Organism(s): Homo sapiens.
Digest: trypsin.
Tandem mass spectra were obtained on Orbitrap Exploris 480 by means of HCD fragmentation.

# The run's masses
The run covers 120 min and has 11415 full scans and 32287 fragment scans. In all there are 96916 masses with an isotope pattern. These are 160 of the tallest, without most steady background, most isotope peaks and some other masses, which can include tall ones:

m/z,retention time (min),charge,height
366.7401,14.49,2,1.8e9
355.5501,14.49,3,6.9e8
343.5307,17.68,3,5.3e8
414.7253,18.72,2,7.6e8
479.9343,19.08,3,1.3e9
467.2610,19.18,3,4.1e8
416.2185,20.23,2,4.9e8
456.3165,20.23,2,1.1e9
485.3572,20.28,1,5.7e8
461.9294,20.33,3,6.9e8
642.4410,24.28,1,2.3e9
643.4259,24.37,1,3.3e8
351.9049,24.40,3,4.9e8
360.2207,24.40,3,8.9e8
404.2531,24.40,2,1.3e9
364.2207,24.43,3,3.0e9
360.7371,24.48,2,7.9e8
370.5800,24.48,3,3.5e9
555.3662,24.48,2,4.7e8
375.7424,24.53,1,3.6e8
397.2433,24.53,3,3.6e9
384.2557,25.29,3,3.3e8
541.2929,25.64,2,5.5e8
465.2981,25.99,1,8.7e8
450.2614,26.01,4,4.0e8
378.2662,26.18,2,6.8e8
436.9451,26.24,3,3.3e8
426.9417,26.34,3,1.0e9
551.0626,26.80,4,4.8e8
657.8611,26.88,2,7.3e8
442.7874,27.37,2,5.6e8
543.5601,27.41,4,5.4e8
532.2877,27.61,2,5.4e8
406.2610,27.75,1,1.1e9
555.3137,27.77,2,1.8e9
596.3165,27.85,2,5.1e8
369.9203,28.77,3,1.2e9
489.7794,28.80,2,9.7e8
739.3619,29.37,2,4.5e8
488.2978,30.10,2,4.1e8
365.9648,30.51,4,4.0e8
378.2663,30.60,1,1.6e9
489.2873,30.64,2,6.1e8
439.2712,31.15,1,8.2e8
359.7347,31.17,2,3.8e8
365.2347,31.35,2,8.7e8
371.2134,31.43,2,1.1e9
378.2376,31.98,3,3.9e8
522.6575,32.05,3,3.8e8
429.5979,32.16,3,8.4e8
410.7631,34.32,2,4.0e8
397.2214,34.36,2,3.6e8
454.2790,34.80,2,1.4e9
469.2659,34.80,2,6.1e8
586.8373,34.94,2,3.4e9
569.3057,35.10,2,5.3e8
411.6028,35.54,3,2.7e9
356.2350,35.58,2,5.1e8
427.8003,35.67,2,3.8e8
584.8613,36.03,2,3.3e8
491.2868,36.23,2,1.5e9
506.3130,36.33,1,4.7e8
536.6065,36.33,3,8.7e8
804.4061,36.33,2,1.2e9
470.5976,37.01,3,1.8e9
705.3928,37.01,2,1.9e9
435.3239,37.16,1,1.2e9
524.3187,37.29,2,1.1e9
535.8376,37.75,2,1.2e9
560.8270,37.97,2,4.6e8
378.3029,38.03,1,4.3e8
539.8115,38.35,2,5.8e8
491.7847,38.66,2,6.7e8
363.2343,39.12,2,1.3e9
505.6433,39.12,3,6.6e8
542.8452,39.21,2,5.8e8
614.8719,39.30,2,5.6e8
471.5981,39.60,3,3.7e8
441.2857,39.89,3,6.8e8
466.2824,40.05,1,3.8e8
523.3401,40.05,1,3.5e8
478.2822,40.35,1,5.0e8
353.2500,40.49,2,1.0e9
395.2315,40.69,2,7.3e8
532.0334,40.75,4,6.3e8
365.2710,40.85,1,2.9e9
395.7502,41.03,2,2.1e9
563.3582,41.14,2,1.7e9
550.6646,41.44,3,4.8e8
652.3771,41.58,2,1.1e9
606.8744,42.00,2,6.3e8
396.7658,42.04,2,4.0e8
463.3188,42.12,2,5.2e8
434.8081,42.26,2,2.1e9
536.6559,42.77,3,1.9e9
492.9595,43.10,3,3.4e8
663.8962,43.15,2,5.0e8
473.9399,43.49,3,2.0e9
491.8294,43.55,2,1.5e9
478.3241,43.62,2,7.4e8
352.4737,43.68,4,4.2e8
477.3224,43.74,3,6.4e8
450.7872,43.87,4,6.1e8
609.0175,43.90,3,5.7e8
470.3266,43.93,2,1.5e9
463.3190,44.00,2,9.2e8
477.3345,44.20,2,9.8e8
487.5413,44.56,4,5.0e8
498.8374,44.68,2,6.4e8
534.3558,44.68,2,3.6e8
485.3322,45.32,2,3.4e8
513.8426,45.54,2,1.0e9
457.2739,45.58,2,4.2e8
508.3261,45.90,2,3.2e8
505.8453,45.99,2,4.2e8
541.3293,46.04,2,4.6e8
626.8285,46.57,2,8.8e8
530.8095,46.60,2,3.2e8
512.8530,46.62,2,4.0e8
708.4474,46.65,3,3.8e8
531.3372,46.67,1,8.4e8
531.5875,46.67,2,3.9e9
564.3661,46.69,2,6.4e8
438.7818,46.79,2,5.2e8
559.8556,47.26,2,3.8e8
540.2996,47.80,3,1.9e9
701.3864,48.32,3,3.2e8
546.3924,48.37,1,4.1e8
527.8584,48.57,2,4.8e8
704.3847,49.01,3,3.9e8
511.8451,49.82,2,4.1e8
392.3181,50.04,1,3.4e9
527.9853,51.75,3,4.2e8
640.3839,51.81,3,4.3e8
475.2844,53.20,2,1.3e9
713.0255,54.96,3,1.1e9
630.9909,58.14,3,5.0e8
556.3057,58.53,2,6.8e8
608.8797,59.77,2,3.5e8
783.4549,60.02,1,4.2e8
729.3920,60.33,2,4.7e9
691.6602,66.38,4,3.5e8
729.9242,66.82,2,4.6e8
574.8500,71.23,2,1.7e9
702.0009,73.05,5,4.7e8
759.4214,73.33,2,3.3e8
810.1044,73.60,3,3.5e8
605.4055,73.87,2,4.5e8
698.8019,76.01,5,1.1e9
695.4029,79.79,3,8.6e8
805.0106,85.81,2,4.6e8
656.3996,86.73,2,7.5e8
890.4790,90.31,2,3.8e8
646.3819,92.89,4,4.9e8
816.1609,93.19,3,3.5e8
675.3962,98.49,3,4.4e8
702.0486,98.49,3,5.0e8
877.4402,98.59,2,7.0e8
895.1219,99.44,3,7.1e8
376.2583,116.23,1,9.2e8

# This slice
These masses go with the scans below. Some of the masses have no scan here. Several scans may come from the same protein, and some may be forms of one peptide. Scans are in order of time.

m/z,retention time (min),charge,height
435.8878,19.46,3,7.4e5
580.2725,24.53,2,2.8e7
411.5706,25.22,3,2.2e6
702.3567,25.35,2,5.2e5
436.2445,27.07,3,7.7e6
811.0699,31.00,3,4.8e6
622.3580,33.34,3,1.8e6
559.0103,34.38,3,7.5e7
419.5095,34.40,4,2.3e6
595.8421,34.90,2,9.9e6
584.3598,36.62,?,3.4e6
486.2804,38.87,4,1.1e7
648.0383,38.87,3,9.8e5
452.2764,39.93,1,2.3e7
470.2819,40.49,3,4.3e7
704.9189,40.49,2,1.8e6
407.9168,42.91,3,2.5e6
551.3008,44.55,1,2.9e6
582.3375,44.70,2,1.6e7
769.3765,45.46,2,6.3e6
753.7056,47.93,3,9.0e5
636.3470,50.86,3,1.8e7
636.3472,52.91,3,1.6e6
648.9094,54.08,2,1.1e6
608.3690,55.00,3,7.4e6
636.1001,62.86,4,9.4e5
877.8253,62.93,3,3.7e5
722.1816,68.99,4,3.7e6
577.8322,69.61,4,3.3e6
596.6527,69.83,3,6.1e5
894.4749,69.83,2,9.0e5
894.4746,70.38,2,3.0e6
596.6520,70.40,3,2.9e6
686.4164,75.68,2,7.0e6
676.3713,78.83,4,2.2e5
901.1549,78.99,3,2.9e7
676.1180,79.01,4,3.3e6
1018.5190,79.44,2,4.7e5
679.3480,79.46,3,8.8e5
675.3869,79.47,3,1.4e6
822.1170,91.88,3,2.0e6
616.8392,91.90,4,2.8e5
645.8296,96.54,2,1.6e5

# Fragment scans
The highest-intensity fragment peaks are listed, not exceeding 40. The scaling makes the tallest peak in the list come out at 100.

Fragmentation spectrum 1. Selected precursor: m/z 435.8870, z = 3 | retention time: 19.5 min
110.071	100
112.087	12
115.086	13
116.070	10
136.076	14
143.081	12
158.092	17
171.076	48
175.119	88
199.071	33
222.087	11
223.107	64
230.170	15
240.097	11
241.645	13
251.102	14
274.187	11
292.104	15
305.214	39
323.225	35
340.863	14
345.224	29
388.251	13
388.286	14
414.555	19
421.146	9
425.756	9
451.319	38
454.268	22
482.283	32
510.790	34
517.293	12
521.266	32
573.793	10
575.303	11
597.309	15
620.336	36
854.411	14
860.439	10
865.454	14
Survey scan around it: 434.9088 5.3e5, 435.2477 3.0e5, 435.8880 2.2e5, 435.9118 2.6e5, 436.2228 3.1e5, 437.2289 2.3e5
Ions assigned: {"175.119": "y1", "274.187": "y2", "345.224": "y3", "482.283": "y4", "241.645": "y4++", "597.309": "y5", "854.411": "y7", "158.092": "y1-NH3", "517.293": "b2-CH4SO", "414.555": "p-CH4SO+++", "110.071": "immonium H", "112.087": "immonium R-NH3", "305.214": "whole tag"}
Best match: (tmtpro)-M(ox)EQDHAVR (confidence 99%)
From: Serine/threonine-protein kinase 10 (STK10, O94804)

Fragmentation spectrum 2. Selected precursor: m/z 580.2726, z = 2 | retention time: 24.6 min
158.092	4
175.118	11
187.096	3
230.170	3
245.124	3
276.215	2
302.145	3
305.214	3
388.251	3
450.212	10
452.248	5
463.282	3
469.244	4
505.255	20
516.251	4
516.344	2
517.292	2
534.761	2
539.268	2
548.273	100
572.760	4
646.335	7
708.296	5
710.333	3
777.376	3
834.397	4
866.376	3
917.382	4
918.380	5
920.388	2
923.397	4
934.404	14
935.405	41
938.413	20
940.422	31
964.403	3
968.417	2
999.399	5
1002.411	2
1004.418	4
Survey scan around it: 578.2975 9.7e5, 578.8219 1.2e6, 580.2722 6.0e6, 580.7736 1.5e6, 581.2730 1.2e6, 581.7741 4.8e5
Ions assigned: {"175.118": "y1", "450.212": "y4", "708.296": "y6", "452.248": "b1", "710.333": "b3", "158.092": "y1-NH3", "245.124": "y2-NH3", "302.145": "y3-NH3", "517.292": "b2-CH4SO", "646.335": "b3-CH4SO", "777.376": "b4-CH4SO", "834.397": "b5-CH4SO", "548.273": "p-CH4SO++", "305.214": "whole tag"}
Best match: (tmtpro)-M(ox)EEMGSR (confidence 90%)
From: Apolipoprotein E (APOE, P02649)

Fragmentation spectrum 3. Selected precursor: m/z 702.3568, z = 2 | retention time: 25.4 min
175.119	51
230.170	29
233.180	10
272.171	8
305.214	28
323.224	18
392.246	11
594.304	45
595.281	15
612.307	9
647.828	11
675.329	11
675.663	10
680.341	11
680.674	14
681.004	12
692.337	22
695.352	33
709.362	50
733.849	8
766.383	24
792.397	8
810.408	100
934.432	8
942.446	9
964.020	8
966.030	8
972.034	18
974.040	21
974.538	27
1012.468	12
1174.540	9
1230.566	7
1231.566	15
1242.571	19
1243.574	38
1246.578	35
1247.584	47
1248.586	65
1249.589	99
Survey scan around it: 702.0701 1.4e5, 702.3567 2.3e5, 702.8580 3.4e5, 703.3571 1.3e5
Ions assigned: {"175.119": "y1", "612.307": "y6", "709.362": "y7", "810.408": "y8", "1012.468": "y10", "392.246": "b1", "594.304": "b3", "695.352": "b4", "792.397": "b5", "595.281": "y6-NH3", "692.337": "y7-NH3", "305.214": "whole tag"}
Best match: (tmtpro)-SSDTPPPGGER (confidence 99%)
From: Lysyl oxidase homolog 1 (LOXL1, Q08397)

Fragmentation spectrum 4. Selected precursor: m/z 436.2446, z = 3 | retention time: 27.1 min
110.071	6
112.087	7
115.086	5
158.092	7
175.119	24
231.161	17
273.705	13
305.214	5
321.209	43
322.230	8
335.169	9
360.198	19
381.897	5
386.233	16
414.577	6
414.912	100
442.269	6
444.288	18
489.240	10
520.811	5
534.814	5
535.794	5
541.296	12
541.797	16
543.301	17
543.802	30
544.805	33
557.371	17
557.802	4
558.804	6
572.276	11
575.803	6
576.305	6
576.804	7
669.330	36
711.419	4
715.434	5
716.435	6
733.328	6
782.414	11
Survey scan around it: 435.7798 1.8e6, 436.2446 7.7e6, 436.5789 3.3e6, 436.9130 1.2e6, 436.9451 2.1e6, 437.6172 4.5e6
Ions assigned: {"175.119": "y1", "360.198": "y3", "489.240": "y4", "733.328": "y6", "231.161": "b1++", "158.092": "y1-NH3", "572.276": "y5-CH4SO", "669.330": "y6-CH4SO", "782.414": "y7-CH4SO", "557.371": "b2-NH3", "557.802": "b7-H2O++", "414.912": "p-CH4SO+++", "112.087": "immonium R-NH3", "305.214": "whole tag"}
Best match: (tmtpro)-RIPM(ox)EGQR (confidence 99%)
From: Myosin light chain kinase, smooth muscle (MYLK, Q15746)

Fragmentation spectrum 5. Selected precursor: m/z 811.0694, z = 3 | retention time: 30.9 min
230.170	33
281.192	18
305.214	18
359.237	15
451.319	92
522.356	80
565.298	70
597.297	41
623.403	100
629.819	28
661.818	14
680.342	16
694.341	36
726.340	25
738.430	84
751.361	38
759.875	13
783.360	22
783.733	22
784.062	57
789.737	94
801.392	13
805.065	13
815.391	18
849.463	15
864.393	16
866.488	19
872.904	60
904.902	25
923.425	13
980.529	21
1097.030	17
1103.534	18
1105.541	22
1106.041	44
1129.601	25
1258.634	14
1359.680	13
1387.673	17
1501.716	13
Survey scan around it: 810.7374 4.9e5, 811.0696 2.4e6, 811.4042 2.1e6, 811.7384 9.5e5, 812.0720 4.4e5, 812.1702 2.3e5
Ions assigned: {"451.319": "y1", "522.356": "y2", "623.403": "y3", "738.430": "y4", "866.488": "y5", "980.529": "y6", "597.297": "b7++", "661.818": "b8++", "726.340": "b9++", "783.360": "b10++", "904.902": "b12++", "849.463": "y5-NH3", "1258.634": "b8-CH4SO", "1387.673": "b9-CH4SO", "1501.716": "b10-CH4SO", "789.737": "p-CH4SO+++", "805.065": "p-H2O+++", "305.214": "whole tag"}
Best match: (tmtpro)-RQM(ox)VNEDEENQDTAK(tmtpro) (confidence 99%)
From: Nexilin (NEXN, Q0ZGT2)

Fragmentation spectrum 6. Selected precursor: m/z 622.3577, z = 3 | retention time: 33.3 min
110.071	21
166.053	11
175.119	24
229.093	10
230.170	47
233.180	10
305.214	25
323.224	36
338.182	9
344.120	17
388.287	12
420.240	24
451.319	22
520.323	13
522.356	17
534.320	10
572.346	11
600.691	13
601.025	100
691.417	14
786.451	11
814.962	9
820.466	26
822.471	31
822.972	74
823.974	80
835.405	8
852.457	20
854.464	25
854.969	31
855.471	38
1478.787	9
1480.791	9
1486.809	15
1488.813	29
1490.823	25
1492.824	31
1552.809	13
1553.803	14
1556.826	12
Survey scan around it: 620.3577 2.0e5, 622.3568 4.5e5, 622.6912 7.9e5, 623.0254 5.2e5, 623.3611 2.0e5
Ions assigned: {"451.319": "y1", "522.356": "y2", "420.240": "b1", "534.320": "b4++", "601.025": "p-CH4SO+++", "305.214": "whole tag"}
Best match: (tmtpro)-DTK(tmtpro)NM(ox)EAK(tmtpro) (confidence 90%)
From: Myosin light chain kinase, smooth muscle (MYLK, Q15746)

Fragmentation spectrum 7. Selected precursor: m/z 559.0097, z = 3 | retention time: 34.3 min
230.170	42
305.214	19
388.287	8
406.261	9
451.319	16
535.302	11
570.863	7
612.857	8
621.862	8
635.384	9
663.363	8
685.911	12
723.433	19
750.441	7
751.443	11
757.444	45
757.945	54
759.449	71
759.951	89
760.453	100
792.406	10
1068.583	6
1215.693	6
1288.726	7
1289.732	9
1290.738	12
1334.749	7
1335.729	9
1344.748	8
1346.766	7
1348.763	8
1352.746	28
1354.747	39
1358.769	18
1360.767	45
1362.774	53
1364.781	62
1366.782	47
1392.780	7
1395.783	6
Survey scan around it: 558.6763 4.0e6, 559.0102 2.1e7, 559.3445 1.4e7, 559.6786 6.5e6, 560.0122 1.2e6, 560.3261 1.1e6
Ions assigned: {"451.319": "y1", "570.863": "y5++", "635.384": "y6++", "406.261": "b1", "535.302": "b2", "663.363": "b4", "792.406": "b5", "612.857": "b6++", "305.214": "whole tag"}
Best match: (tmtpro)-TEGAEK(tmtpro)K(tmtpro) (confidence 90%)
From: 14-3-3 protein zeta/delta (YWHAZ, P63104)

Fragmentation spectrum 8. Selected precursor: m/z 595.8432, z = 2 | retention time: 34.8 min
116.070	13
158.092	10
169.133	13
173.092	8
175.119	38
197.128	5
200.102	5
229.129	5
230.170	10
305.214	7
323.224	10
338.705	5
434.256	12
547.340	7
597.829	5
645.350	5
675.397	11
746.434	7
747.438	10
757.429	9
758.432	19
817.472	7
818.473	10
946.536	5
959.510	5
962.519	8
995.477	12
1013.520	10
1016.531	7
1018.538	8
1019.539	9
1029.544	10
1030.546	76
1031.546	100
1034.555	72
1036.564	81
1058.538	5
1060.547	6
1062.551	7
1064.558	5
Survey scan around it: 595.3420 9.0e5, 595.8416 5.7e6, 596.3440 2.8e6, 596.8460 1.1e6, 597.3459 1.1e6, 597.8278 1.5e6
Ions assigned: {"175.119": "y1", "757.429": "y7", "434.256": "b1", "547.340": "b2", "675.397": "b3", "746.434": "b4", "817.472": "b5", "158.092": "y1-NH3", "229.129": "y2-NH3", "305.214": "whole tag"}
Best match: (tmtpro)-ELQAAQAR (confidence 99%)
From: Apolipoprotein E (APOE, P02649) (or a close relative)

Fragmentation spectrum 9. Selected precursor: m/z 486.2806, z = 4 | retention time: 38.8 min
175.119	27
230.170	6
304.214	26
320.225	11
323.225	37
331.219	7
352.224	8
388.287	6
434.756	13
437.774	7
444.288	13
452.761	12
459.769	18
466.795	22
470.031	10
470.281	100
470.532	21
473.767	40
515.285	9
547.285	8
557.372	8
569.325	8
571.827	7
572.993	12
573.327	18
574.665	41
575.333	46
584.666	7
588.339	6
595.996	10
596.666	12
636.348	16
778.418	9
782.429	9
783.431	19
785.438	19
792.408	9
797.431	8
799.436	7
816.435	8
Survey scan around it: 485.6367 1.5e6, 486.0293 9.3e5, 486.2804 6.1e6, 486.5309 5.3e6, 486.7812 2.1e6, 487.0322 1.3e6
Ions assigned: {"175.119": "y1", "304.214": "y2++", "352.224": "b3++", "473.767": "b5++", "547.285": "b6++", "557.372": "b2-NH3", "470.281": "p-CH4SO++++", "470.532": "p-CH4SO++++ M+1"}
Best match: (tmtpro)-RIEQDM(ox)LEK(tmtpro)R (confidence 99%)
From: Nexilin (NEXN, Q0ZGT2)

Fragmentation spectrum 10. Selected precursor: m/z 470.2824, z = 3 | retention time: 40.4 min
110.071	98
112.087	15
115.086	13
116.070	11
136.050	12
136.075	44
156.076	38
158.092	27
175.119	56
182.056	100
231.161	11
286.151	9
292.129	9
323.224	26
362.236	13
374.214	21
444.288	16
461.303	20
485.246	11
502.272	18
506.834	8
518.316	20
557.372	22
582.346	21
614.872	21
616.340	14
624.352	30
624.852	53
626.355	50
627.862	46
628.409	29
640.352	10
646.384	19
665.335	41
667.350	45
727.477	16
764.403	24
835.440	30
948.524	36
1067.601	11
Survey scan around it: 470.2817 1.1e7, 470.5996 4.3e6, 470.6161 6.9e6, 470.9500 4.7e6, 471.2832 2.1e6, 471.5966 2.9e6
Ions assigned: {"175.119": "y1", "374.214": "y4", "502.272": "y5", "665.335": "y6", "764.403": "y7", "835.440": "y8", "948.524": "y9", "231.161": "b1++", "323.224": "b3++", "518.316": "b6++", "582.346": "b8++", "158.092": "y1-NH3", "286.151": "y3-NH3", "485.246": "y5-NH3", "557.372": "b2-NH3", "628.409": "b3-NH3", "727.477": "b4-NH3", "292.129": "internal YQ", "112.087": "immonium R-NH3", "136.075": "immonium Y"}
Best match: (tmtpro)-RLAVYQAGAR (confidence 99%)
From: Apolipoprotein E (APOE, P02649)

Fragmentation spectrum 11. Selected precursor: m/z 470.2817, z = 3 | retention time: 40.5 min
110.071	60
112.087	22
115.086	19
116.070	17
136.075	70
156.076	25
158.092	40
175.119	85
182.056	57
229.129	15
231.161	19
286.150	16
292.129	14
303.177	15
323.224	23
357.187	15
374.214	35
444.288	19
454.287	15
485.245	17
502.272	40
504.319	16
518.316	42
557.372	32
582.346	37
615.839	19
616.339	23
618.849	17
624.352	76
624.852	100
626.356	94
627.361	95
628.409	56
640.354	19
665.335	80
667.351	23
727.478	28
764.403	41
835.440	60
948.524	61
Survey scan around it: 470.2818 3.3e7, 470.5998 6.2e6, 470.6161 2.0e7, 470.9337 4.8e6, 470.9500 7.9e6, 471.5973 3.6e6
The same precursor as scan 10 and at about the same time. Recurring here: that scan's b8++, y1, y4, y5, y6, y7, y8 and y9.
Ions assigned: {"175.119": "y1", "303.177": "y3", "374.214": "y4", "502.272": "y5", "665.335": "y6", "764.403": "y7", "835.440": "y8", "948.524": "y9", "231.161": "b1++", "323.224": "b3++", "454.287": "b5++", "518.316": "b6++", "582.346": "b8++", "158.092": "y1-NH3", "229.129": "y2-NH3", "286.150": "y3-NH3", "357.187": "y4-NH3", "485.245": "y5-NH3", "557.372": "b2-NH3", "628.409": "b3-NH3", "727.478": "b4-NH3", "292.129": "internal YQ", "112.087": "immonium R-NH3", "136.075": "immonium Y"}
Best match: (tmtpro)-RLAVYQAGAR (confidence 99%)
From: Apolipoprotein E (APOE, P02649)

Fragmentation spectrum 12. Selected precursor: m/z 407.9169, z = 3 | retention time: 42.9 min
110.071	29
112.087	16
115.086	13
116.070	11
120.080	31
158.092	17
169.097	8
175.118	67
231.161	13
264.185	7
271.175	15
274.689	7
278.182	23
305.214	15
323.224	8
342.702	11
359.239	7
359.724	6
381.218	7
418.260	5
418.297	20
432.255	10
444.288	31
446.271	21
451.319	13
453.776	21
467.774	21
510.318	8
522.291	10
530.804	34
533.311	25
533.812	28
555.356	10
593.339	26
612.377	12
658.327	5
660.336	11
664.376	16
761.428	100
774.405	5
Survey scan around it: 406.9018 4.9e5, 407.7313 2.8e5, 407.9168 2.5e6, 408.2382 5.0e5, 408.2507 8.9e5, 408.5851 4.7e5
Ions assigned: {"175.118": "y1", "359.239": "y3", "446.271": "y4", "593.339": "y5", "664.376": "y6", "761.428": "y7", "381.218": "y7++", "231.161": "b1++", "432.255": "b5++", "467.774": "b6++", "158.092": "y1-NH3", "271.175": "y2-NH3", "612.377": "b3-NH3", "169.097": "internal PA", "112.087": "immonium R-NH3", "120.080": "immonium F", "305.214": "whole tag"}
Best match: (tmtpro)-RPAFSAIR (confidence 99%)
From: Complement C1q subcomponent subunit A (C1QA, P02745)

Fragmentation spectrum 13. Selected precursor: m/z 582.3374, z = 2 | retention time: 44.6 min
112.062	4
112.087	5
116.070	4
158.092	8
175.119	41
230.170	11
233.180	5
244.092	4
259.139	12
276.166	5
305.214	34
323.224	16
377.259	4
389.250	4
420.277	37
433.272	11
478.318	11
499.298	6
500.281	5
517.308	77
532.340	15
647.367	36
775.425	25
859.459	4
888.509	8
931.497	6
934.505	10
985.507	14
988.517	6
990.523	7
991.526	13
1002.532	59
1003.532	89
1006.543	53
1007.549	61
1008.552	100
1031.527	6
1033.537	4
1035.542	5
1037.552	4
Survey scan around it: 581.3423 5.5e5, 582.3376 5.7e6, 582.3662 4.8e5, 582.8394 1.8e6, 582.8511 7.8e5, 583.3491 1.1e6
Ions assigned: {"175.119": "y1", "276.166": "y2", "389.250": "y3", "517.308": "y4", "433.272": "b2", "532.340": "b3", "647.367": "b4", "775.425": "b5", "888.509": "b6", "158.092": "y1-NH3", "259.139": "y2-NH3", "499.298": "y4-H2O", "500.281": "y4-NH3", "112.087": "immonium R-NH3", "305.214": "whole tag"}
Best match: (tmtpro)-GAVDQLTR (confidence 99%)
From: Plasminogen activator inhibitor 1 (SERPINE1, P05121)

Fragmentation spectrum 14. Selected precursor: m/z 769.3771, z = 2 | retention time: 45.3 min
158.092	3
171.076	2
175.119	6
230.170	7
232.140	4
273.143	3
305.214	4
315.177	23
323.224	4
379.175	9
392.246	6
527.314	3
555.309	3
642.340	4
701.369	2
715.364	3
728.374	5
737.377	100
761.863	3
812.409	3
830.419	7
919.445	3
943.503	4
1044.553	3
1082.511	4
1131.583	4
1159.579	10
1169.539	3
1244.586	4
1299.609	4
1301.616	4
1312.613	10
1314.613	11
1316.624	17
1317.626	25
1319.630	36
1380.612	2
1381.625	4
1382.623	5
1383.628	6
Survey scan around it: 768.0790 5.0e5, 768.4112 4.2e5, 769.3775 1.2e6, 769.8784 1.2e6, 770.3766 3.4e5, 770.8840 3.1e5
Ions assigned: {"175.119": "y1", "232.140": "y2", "379.175": "y3", "392.246": "b1", "555.309": "b2", "642.340": "b3", "830.419": "b5", "943.503": "b6", "1044.553": "b7", "1159.579": "b8", "158.092": "y1-NH3", "315.177": "y3-CH4SO", "919.445": "y9-CH4SO", "1082.511": "y10-CH4SO", "812.409": "b5-H2O", "527.314": "a2", "1131.583": "a8", "737.377": "p-CH4SO++", "305.214": "whole tag"}
Best match: (tmtpro)-SYSSTLTDM(ox)GR (confidence 99%)
From: Sorbin and SH3 domain-containing protein 2 (SORBS2, O94875)

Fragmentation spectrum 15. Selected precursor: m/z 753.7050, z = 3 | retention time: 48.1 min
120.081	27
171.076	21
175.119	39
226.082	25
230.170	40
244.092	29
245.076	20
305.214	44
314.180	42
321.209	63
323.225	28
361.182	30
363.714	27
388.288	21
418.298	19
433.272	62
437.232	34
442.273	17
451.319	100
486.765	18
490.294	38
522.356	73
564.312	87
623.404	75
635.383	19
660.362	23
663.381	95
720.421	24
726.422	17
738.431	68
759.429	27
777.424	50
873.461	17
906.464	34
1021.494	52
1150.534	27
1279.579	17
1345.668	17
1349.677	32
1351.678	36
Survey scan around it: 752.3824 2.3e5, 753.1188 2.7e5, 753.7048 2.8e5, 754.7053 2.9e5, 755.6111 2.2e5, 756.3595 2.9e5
Relative to scan 5, the neutral mass is about 172.09 Da lighter. Recurring here: scan 5's y1, y2, y3 and y4.
Ions assigned: {"451.319": "y1", "522.356": "y2", "623.404": "y3", "738.431": "y4", "433.272": "b1", "564.312": "b2", "663.381": "b3", "777.424": "b4", "906.464": "b5", "1021.494": "b6", "1150.534": "b7", "1279.579": "b8", "720.421": "y4-H2O", "635.383": "a3", "226.082": "internal NE-H2O", "244.092": "internal NE", "245.076": "internal ED", "305.214": "whole tag"}
Best match: (tmtpro)-QMVNEDEENQDTAK(tmtpro) (confidence 99%)
From: Nexilin (NEXN, Q0ZGT2)

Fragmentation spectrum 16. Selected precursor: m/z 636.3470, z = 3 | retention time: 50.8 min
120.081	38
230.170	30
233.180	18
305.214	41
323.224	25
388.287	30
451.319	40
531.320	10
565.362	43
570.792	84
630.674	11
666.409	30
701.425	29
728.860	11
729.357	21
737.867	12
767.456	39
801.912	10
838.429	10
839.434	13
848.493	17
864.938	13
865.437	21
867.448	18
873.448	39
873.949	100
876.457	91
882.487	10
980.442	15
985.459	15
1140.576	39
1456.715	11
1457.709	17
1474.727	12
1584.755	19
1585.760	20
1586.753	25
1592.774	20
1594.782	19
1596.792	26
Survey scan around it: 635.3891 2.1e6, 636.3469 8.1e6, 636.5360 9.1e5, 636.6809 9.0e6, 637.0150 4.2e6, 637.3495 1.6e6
Ions assigned: {"451.319": "y1", "565.362": "y2", "666.409": "y3", "767.456": "y4", "882.487": "y5", "1140.576": "b7", "570.792": "b7++", "1456.715": "b10", "728.860": "b10++", "531.320": "b2-NH3", "701.425": "b4-NH3", "848.493": "b5-NH3", "630.674": "p-NH3+++", "120.081": "immonium F", "305.214": "whole tag", "1457.709": "b10 M+1"}
Best match: (tmtpro)-RSLGFC(cam)DTTNK(tmtpro) (confidence 99%)
From: Complement C1q subcomponent subunit A (C1QA, P02745)

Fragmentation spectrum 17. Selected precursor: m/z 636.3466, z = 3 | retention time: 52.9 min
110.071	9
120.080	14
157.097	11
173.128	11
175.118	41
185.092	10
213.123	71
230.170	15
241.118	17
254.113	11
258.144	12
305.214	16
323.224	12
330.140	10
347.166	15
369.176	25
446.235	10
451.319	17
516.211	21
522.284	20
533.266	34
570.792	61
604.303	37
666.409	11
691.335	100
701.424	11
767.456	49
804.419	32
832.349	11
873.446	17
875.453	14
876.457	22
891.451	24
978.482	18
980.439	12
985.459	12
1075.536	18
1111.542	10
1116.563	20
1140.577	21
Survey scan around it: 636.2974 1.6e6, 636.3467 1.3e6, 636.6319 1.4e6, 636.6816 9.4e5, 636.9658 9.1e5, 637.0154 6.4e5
The same precursor as scan 16, but 2 min later. Recurring here: scan 16's b7, b7++, y1, y3 and y4.
Ions assigned: {"451.319": "y1", "666.409": "y3", "767.456": "y4", "1140.577": "b7", "570.792": "b7++", "701.424": "b4-NH3", "258.144": "internal SLG", "120.080": "immonium F", "305.214": "whole tag"}
Best match: (tmtpro)-RSLGFC(cam)DTTNK(tmtpro) (confidence 90%)
From: Complement C1q subcomponent subunit A (C1QA, P02745)

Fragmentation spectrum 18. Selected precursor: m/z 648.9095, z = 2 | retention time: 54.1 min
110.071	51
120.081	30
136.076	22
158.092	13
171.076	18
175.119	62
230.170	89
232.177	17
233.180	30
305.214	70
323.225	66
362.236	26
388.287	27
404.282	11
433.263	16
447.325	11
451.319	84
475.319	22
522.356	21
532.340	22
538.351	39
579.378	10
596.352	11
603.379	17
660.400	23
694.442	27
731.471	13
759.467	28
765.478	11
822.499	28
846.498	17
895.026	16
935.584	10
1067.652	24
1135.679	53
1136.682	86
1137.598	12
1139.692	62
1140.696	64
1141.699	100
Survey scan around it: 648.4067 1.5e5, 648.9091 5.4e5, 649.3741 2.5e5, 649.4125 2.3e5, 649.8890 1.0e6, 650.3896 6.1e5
Ions assigned: {"451.319": "y1", "538.351": "y2", "694.442": "y4", "765.478": "y5", "822.499": "y6", "935.584": "y7", "362.236": "b1", "475.319": "b2", "532.340": "b3", "603.379": "b4", "660.400": "b5", "759.467": "b6", "846.498": "b7", "447.325": "a2", "731.471": "a6", "305.214": "whole tag"}
Best match: (tmtpro)-GLGAGVSK(tmtpro) (confidence 99%)
From: Arf-GAP with Rho-GAP domain, ANK repeat and PH domain-containing protein 1 (ARAP1, Q96P48)

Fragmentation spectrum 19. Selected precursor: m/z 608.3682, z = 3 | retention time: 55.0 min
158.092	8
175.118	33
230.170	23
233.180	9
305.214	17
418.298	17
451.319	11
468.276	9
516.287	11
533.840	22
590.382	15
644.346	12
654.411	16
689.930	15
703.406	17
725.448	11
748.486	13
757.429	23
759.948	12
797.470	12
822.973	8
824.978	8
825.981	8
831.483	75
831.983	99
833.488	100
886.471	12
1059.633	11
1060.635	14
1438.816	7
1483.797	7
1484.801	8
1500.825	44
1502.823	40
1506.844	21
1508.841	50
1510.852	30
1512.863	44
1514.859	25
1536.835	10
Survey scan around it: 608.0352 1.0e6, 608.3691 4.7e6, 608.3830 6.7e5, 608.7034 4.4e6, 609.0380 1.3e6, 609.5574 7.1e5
Ions assigned: {"175.118": "y1", "516.287": "y5", "644.346": "y6", "757.429": "y7", "886.471": "y8", "703.406": "y10++", "418.298": "b1", "533.840": "b4++", "590.382": "b5++", "654.411": "b6++", "689.930": "b7++", "725.448": "b8++", "158.092": "y1-NH3", "305.214": "whole tag"}
Best match: (tmtpro)-LSK(tmtpro)ELQAAQAR (confidence 99%)
From: Apolipoprotein E (APOE, P02649)

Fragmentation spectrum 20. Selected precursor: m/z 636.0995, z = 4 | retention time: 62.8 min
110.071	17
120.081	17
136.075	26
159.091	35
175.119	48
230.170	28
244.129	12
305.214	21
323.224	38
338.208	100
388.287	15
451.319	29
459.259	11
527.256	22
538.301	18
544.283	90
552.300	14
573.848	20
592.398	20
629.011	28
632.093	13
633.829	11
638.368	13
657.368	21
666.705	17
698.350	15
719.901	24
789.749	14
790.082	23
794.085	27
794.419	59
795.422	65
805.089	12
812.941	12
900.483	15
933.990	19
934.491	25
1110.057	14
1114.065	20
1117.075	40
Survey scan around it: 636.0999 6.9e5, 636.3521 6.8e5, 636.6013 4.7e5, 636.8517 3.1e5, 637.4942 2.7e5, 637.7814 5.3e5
Ions assigned: {"175.119": "y1", "544.283": "y5", "657.368": "y6", "573.848": "y8++", "638.368": "y9++", "719.901": "y10++", "812.941": "y11++", "933.990": "y13++", "338.208": "b3++", "459.259": "b5++", "552.300": "b6++", "633.829": "b7++", "698.350": "b8++", "629.011": "b10+++", "666.705": "b11+++", "527.256": "y5-NH3", "900.483": "b5-NH3", "934.491": "b10-NH3++", "136.075": "immonium Y", "159.091": "immonium W", "305.214": "whole tag"}
Best match: (tmtpro)-RVDQNWYEGK(tmtpro)IPGTNR (confidence 99%)
From: Sorbin and SH3 domain-containing protein 2 (SORBS2, O94875)

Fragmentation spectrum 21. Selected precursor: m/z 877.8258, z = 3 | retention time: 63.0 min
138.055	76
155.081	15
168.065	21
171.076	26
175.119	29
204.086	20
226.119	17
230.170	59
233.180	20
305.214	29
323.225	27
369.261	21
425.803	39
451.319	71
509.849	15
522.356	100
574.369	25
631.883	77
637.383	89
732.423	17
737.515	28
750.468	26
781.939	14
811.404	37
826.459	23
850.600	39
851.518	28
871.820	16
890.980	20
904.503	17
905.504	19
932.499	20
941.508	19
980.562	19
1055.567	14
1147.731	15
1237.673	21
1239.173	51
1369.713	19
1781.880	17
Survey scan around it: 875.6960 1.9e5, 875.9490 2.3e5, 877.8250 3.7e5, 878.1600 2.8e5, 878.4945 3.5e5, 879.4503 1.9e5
Ions assigned: {"451.319": "y1", "522.356": "y2", "637.383": "y3", "750.468": "y4", "851.518": "y5", "980.562": "y6", "1369.713": "y11", "1781.880": "y15", "737.515": "b1", "369.261": "b1++", "850.600": "b2", "425.803": "b2++", "509.849": "b4++", "1147.731": "b5", "574.369": "b5++", "631.883": "b6++", "826.459": "b11++", "890.980": "b12++", "941.508": "b13++", "1055.567": "b15++", "781.939": "b10-H2O++", "932.499": "b13-H2O++", "871.820": "p-H2O+++", "305.214": "whole tag"}
Best match: (tmtpro)-K(tmtpro)LPAEN(deam)GSSSAETLN(deam)AK(tmtpro) (confidence 99%)
From: Myosin light chain kinase, smooth muscle (MYLK, Q15746)

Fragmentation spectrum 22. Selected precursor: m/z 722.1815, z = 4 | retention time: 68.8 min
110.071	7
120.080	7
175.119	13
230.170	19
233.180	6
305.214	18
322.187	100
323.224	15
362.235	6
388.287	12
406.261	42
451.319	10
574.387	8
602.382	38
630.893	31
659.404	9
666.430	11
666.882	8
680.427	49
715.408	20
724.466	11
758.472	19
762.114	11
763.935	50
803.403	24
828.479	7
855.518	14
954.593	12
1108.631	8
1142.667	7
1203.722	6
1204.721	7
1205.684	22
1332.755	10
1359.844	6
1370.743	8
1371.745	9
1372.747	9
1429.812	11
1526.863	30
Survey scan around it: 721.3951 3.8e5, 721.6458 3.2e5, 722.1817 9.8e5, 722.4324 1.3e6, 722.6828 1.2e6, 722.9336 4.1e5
Ions assigned: {"175.119": "y1", "322.187": "y2", "803.403": "y7", "1332.755": "y9", "666.882": "y9++", "1429.812": "y10", "715.408": "y10++", "1526.863": "y11", "763.935": "y11++", "1142.667": "y15++", "762.114": "y15+++", "406.261": "b1", "602.382": "b3", "828.479": "b5", "630.893": "b6++", "1359.844": "b7", "680.427": "b7++", "855.518": "b16+++", "574.387": "a3", "659.404": "internal PEK(tmtpro)", "724.466": "internal PPPK(tmtpro)", "758.472": "internal VPEK(tmtpro)", "954.593": "internal PVPEK(tmtpro)V", "120.080": "immonium F", "305.214": "whole tag"}
Best match: (tmtpro)-TPVPEK(tmtpro)VPPPK(tmtpro)PATPDFR (confidence 99%)
From: Myosin light chain kinase, smooth muscle (MYLK, Q15746)

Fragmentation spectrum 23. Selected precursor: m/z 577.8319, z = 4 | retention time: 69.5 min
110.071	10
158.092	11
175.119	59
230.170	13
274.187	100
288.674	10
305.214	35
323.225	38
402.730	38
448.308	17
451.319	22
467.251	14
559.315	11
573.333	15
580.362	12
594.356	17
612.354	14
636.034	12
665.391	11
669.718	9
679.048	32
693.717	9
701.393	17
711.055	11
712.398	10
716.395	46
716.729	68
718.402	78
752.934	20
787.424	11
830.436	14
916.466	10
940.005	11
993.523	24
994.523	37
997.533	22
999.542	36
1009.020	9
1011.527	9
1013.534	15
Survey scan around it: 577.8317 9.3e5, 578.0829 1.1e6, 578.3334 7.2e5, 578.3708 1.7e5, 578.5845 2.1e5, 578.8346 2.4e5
Ions assigned: {"175.119": "y1", "274.187": "y2", "573.333": "y5", "701.393": "y6", "752.934": "y10++", "288.674": "b2++", "402.730": "b4++", "467.251": "b5++", "612.354": "b10+++", "636.034": "b11+++", "679.048": "b12+++", "158.092": "y1-NH3", "559.315": "b2-NH3", "787.424": "b4-NH3", "916.466": "b5-NH3", "305.214": "whole tag"}
Best match: (tmtpro)-DRLDEVK(tmtpro)E(me)QVAEVR (confidence 45%); else (tmtpro)-DRLDE(me)VK(tmtpro)EQVAEVR (confidence 20%); else anything else (confidence 35%)
Too few site-determining ions to place the modification firmly.
From: Apolipoprotein E (APOE, P02649), if the peptide is right

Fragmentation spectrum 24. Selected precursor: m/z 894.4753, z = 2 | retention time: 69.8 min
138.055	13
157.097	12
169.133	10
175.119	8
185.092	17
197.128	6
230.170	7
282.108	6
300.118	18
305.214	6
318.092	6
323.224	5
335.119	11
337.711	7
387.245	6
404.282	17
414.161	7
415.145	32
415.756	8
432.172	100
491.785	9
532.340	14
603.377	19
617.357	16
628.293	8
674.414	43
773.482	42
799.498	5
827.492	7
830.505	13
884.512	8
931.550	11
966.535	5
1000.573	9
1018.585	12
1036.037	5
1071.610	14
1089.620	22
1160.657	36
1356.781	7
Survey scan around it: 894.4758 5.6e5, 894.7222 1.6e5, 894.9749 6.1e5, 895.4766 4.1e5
Ions assigned: {"335.119": "y3", "432.172": "y4", "628.293": "y6", "404.282": "b1", "532.340": "b2", "603.377": "b3", "674.414": "b4", "773.482": "b5", "830.505": "b6", "931.550": "b7", "1018.585": "b8", "1089.620": "b9", "1160.657": "b10", "1356.781": "b12", "318.092": "y3-NH3", "414.161": "y4-H2O", "415.145": "y4-NH3", "1000.573": "b8-H2O", "1071.610": "b9-H2O", "157.097": "internal VG", "169.133": "internal PV-CO", "185.092": "internal PS", "197.128": "internal PV", "282.108": "internal PSD-H2O", "300.118": "internal PSD", "305.214": "whole tag"}
Best match: (tmtpro)-VQAAVGTSAAPVPSDN (confidence 99%)
From: Apolipoprotein E (APOE, P02649)

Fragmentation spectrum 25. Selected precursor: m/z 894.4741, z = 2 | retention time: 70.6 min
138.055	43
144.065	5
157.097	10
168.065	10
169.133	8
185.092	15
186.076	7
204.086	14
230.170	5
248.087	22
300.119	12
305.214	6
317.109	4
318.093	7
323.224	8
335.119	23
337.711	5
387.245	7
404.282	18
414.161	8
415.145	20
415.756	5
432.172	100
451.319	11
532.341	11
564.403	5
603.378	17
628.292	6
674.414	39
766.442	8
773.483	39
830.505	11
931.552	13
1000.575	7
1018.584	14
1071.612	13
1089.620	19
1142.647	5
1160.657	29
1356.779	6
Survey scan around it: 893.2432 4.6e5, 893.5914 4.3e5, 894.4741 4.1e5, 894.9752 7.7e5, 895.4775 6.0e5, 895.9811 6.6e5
Same precursor as scan 24. Shared peaks include that scan's b7, b8, b9, b10, b12, y3, y4 and y6.
Ions assigned: {"248.087": "y2", "335.119": "y3", "432.172": "y4", "628.292": "y6", "404.282": "b1", "532.341": "b2", "603.378": "b3", "674.414": "b4", "773.483": "b5", "830.505": "b6", "931.552": "b7", "1018.584": "b8", "1089.620": "b9", "1160.657": "b10", "1356.779": "b12", "317.109": "y3-H2O", "318.093": "y3-NH3", "414.161": "y4-H2O", "415.145": "y4-NH3", "1000.575": "b8-H2O", "1071.612": "b9-H2O", "1142.647": "b10-H2O", "157.097": "internal VG", "185.092": "internal PS", "300.119": "internal PSD", "305.214": "whole tag"}
Best match: (tmtpro)-VQAAVGTSAAPVPSDN (confidence 99%)
From: Apolipoprotein E (APOE, P02649)

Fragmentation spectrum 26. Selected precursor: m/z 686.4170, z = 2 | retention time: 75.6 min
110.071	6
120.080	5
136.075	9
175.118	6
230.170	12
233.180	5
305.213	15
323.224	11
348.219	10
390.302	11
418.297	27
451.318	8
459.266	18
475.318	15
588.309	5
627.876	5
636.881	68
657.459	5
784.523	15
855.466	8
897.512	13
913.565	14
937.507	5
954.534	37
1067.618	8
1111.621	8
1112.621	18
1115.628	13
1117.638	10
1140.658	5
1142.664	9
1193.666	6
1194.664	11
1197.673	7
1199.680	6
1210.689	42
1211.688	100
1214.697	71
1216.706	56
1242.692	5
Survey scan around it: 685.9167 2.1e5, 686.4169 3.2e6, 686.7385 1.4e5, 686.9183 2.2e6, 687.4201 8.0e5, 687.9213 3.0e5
Ions assigned: {"459.266": "y4", "588.309": "y5", "897.512": "y8", "954.534": "y9", "418.297": "b1", "475.318": "b2", "784.523": "b5", "913.565": "b6", "627.876": "b9++", "937.507": "y9-NH3", "390.302": "a1", "305.213": "whole tag"}
Best match: (tmtpro)-LGPLVEQGRV (confidence 99%)
From: Apolipoprotein E (APOE, P02649)

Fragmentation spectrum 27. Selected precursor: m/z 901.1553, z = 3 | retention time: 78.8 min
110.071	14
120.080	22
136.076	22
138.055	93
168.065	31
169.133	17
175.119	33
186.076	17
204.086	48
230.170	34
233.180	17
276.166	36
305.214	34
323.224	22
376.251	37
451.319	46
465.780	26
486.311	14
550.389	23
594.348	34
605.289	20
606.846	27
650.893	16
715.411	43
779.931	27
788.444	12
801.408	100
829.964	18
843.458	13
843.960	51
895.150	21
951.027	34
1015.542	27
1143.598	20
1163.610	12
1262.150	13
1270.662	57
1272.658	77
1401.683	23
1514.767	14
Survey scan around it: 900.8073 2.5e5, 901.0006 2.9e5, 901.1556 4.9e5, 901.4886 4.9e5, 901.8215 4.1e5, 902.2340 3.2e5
Ions assigned: {"175.119": "y1", "276.166": "y2", "605.289": "y5", "801.408": "y7", "1015.542": "y9", "1143.598": "y10", "1401.683": "y12", "1514.767": "y13", "1163.610": "y17++", "376.251": "b1", "486.311": "b3++", "594.348": "b5++", "650.893": "b6++", "715.411": "b7++", "779.931": "b8++", "843.960": "b9++", "951.027": "b11++", "895.150": "p-H2O+++", "136.076": "immonium Y", "305.214": "whole tag"}
Best match: (tmtpro)-AYK(tmtpro)SELEEQLTPVAEETR (confidence 99%)
From: Apolipoprotein E (APOE, P02649)

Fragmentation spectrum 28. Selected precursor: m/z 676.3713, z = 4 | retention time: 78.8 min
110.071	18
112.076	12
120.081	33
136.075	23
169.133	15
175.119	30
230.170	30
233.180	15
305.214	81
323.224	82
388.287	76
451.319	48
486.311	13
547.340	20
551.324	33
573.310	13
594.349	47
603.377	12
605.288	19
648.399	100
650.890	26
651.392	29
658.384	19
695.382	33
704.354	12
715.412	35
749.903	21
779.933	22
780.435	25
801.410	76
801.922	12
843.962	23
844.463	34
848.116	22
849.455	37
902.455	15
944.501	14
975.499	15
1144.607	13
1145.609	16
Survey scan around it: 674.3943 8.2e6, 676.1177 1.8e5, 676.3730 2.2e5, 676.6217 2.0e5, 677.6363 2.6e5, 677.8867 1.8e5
Ions assigned: {"175.119": "y1", "605.288": "y5", "704.354": "y6", "801.410": "y7", "902.455": "y8", "486.311": "b3++", "594.349": "b5++", "650.890": "b6++", "715.412": "b7++", "779.933": "b8++", "843.962": "b9++", "136.075": "immonium Y", "305.214": "whole tag", "651.392": "b6++ M+1", "780.435": "b8++ M+1", "844.463": "b9++ M+1"}
Best match: (tmtpro)-AYK(tmtpro)SELEEQLTPVAEETR with an M+1 precursor (confidence 99%)
From: Apolipoprotein E (APOE, P02649)

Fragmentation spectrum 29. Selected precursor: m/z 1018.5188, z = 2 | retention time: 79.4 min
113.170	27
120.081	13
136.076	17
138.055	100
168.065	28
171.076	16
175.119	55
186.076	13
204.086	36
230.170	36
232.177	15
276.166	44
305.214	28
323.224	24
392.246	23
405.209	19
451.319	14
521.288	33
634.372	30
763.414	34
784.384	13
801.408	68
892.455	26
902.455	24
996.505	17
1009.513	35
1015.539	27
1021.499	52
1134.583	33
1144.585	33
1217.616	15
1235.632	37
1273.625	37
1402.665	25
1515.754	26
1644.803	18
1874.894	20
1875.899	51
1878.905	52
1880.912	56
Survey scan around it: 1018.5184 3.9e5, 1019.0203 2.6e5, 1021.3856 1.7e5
Relative to scan 27, the neutral mass is about 665.42 Da lighter. Shared peaks include that scan's y1, y2, y7 and y9.
Ions assigned: {"175.119": "y1", "276.166": "y2", "405.209": "y3", "801.408": "y7", "902.455": "y8", "1015.539": "y9", "1144.585": "y10", "1273.625": "y11", "1402.665": "y12", "1515.754": "y13", "1644.803": "y14", "392.246": "b1", "521.288": "b2", "634.372": "b3", "763.414": "b4", "892.455": "b5", "1021.499": "b6", "1134.583": "b7", "1235.632": "b8", "784.384": "y7-NH3", "1217.616": "b8-H2O", "1009.513": "p-H2O++", "305.214": "whole tag"}
Best match: (tmtpro)-SELEEQ(deam)LTPVAEETR (confidence 99%)
From: Apolipoprotein E (APOE, P02649)

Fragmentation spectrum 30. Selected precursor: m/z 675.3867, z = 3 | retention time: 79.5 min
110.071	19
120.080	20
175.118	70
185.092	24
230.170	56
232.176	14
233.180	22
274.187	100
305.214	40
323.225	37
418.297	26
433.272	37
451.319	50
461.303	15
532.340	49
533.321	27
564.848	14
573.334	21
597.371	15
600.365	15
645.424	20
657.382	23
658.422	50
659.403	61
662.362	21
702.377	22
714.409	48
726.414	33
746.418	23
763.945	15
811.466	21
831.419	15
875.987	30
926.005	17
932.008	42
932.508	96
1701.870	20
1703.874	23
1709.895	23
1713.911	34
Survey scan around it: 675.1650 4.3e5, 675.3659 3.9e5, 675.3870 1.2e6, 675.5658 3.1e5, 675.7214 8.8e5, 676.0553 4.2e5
Ions assigned: {"175.118": "y1", "274.187": "y2", "573.334": "y5", "702.377": "y6", "831.419": "y7", "746.418": "y10++", "418.297": "b1", "533.321": "b2", "662.362": "b3", "597.371": "b5++", "726.414": "b7++", "811.466": "b9++", "875.987": "b10++", "305.214": "whole tag"}
Best match: (tmtpro)-LDEVK(tmtpro)EQ(deam)VAEVR (confidence 99%)
From: Apolipoprotein E (APOE, P02649)

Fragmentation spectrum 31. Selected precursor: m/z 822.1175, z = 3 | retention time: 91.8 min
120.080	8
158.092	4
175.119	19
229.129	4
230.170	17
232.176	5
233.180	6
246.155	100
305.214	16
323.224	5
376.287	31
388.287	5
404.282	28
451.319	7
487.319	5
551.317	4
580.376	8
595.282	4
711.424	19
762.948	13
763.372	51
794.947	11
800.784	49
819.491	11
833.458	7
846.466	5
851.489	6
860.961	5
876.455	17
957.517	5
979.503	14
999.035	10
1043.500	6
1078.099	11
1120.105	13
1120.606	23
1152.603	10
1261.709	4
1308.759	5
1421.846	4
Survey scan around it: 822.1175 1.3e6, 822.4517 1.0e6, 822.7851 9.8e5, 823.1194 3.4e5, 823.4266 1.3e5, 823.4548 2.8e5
Ions assigned: {"175.119": "y1", "246.155": "y2", "595.282": "y5", "763.372": "y7", "876.455": "y8", "1308.759": "y9", "1421.846": "y10", "711.424": "y10++", "833.458": "y12++", "957.517": "y14++", "404.282": "b1", "551.317": "b2", "1043.500": "b6", "794.947": "b8++", "851.489": "b9++", "158.092": "y1-NH3", "229.129": "y2-NH3", "487.319": "b2-CH4SO", "979.503": "b6-CH4SO", "376.287": "a1", "800.784": "p-CH4SO+++", "120.080": "immonium F", "305.214": "whole tag"}
Best match: (tmtpro)-VM(ox)FTEDLK(tmtpro)LPASFDAR (confidence 99%)
From: Cathepsin B (CTSB, P07858)

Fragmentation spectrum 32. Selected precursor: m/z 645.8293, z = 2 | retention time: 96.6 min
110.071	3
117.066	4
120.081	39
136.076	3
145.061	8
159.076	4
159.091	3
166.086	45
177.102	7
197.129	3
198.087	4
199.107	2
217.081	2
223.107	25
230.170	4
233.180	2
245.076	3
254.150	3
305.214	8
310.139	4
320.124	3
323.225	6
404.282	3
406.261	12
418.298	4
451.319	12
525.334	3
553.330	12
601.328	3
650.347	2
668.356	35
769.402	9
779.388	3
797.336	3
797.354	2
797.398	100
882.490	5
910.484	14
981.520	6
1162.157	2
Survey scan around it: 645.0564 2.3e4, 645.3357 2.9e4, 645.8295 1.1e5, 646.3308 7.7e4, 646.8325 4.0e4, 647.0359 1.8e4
Ions assigned: {"166.086": "y1", "223.107": "y2", "310.139": "y3", "406.261": "b1", "553.330": "b2", "668.356": "b3", "797.398": "b4", "910.484": "b5", "981.520": "b6", "650.347": "b3-H2O", "779.388": "b4-H2O", "525.334": "a2", "769.402": "a4", "882.490": "a5", "117.066": "internal SG-CO", "145.061": "internal SG", "159.076": "internal AS", "217.081": "internal DE-CO", "245.076": "internal DE", "120.081": "immonium F", "305.214": "whole tag"}
Best match: (tmtpro)-TFDEIASGF (confidence 99%)
From: Solute carrier family 2, facilitated glucose transporter member 1 (SLC2A1, P11166)

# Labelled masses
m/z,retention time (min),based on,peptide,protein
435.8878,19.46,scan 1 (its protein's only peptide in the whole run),(tmtpro)-M(ox)EQDHAVR,STK10 (rests on one peptide)
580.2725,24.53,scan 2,(tmtpro)-M(ox)EEMGSR,APOE
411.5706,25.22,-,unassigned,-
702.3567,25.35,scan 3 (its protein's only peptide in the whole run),(tmtpro)-SSDTPPPGGER,LOXL1 (rests on one peptide)
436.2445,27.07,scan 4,(tmtpro)-RIPM(ox)EGQR,MYLK
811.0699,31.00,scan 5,(tmtpro)-RQM(ox)VNEDEENQDTAK(tmtpro),NEXN
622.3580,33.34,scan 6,(tmtpro)-DTK(tmtpro)NM(ox)EAK(tmtpro),MYLK
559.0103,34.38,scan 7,(tmtpro)-TEGAEK(tmtpro)K(tmtpro),YWHAZ
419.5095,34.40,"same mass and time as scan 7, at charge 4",(tmtpro)-TEGAEK(tmtpro)K(tmtpro),YWHAZ
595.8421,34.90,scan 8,(tmtpro)-ELQAAQAR,APOE (or a close relative)
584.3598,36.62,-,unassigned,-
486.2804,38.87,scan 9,(tmtpro)-RIEQDM(ox)LEK(tmtpro)R,NEXN
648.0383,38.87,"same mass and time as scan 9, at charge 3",(tmtpro)-RIEQDM(ox)LEK(tmtpro)R,NEXN
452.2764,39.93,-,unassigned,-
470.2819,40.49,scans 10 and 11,(tmtpro)-RLAVYQAGAR,APOE
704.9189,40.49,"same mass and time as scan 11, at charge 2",(tmtpro)-RLAVYQAGAR,APOE
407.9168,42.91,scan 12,(tmtpro)-RPAFSAIR,C1QA
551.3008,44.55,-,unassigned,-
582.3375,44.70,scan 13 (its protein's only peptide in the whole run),(tmtpro)-GAVDQLTR,SERPINE1 (rests on one peptide)
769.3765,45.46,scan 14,(tmtpro)-SYSSTLTDM(ox)GR,SORBS2
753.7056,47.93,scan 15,(tmtpro)-QMVNEDEENQDTAK(tmtpro),NEXN
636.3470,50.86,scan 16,(tmtpro)-RSLGFC(cam)DTTNK(tmtpro),C1QA
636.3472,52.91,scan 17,(tmtpro)-RSLGFC(cam)DTTNK(tmtpro),C1QA
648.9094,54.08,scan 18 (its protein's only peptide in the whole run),(tmtpro)-GLGAGVSK(tmtpro),ARAP1 (rests on one peptide)
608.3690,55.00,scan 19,(tmtpro)-LSK(tmtpro)ELQAAQAR,APOE
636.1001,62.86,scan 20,(tmtpro)-RVDQNWYEGK(tmtpro)IPGTNR,SORBS2
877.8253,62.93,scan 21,(tmtpro)-K(tmtpro)LPAEN(deam)GSSSAETLN(deam)AK(tmtpro),MYLK
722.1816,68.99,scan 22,(tmtpro)-TPVPEK(tmtpro)VPPPK(tmtpro)PATPDFR,MYLK
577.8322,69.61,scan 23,(tmtpro)-DRLDEVK(tmtpro)E(me)QVAEVR (only a guess),"APOE, if the peptide is right"
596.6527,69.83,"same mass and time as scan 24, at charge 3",(tmtpro)-VQAAVGTSAAPVPSDN,APOE
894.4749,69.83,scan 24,(tmtpro)-VQAAVGTSAAPVPSDN,APOE
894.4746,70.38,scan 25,(tmtpro)-VQAAVGTSAAPVPSDN,APOE
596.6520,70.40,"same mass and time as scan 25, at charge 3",(tmtpro)-VQAAVGTSAAPVPSDN,APOE
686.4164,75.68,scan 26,(tmtpro)-LGPLVEQGRV,APOE
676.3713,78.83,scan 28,(tmtpro)-AYK(tmtpro)SELEEQLTPVAEETR with an M+1 precursor,APOE
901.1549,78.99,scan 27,(tmtpro)-AYK(tmtpro)SELEEQLTPVAEETR,APOE
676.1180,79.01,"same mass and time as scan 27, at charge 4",(tmtpro)-AYK(tmtpro)SELEEQLTPVAEETR,APOE
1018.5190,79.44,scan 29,(tmtpro)-SELEEQ(deam)LTPVAEETR,APOE
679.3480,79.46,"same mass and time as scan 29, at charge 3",(tmtpro)-SELEEQ(deam)LTPVAEETR,APOE
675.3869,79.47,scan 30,(tmtpro)-LDEVK(tmtpro)EQ(deam)VAEVR,APOE
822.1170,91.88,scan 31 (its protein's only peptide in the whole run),(tmtpro)-VM(ox)FTEDLK(tmtpro)LPASFDAR,CTSB (rests on one peptide)
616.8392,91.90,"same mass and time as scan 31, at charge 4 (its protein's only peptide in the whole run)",(tmtpro)-VM(ox)FTEDLK(tmtpro)LPASFDAR,CTSB (rests on one peptide)
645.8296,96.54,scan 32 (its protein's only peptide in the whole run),(tmtpro)-TFDEIASGF,SLC2A1 (rests on one peptide)

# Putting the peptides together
- Scans 2, 8, 10, 11, 19, 24, 25, 26, 27, 28, 29 and 30: 9 peptides of Apolipoprotein E (APOE, P02649). These scans cover residues 91-108, 111-121, 176-185, 199-208, 236-242, 247-258 and 301-316 of its 317 residues. 1 of the peptides could also come from a close relative. Scan 23 may belong here too.
- Scans 4, 6, 21 and 22: 4 peptides of Myosin light chain kinase, smooth muscle (MYLK, Q15746). These scans cover residues 402-409, 965-982, 990-1006 and 1722-1729 of its 1914 residues.
- Scans 5, 9 and 15: 3 peptides of Nexilin (NEXN, Q0ZGT2). These scans cover residues 128-137 and 286-300 of its 675 residues.
- Scans 12, 16 and 17: 2 peptides of Complement C1q subcomponent subunit A (C1QA, P02745). These scans cover residues 114-121 and 185-195 of its 245 residues.
- Scans 14 and 20: 2 peptides of Sorbin and SH3 domain-containing protein 2 (SORBS2, O94875). These scans cover residues 841-851 and 970-985 of its 1100 residues.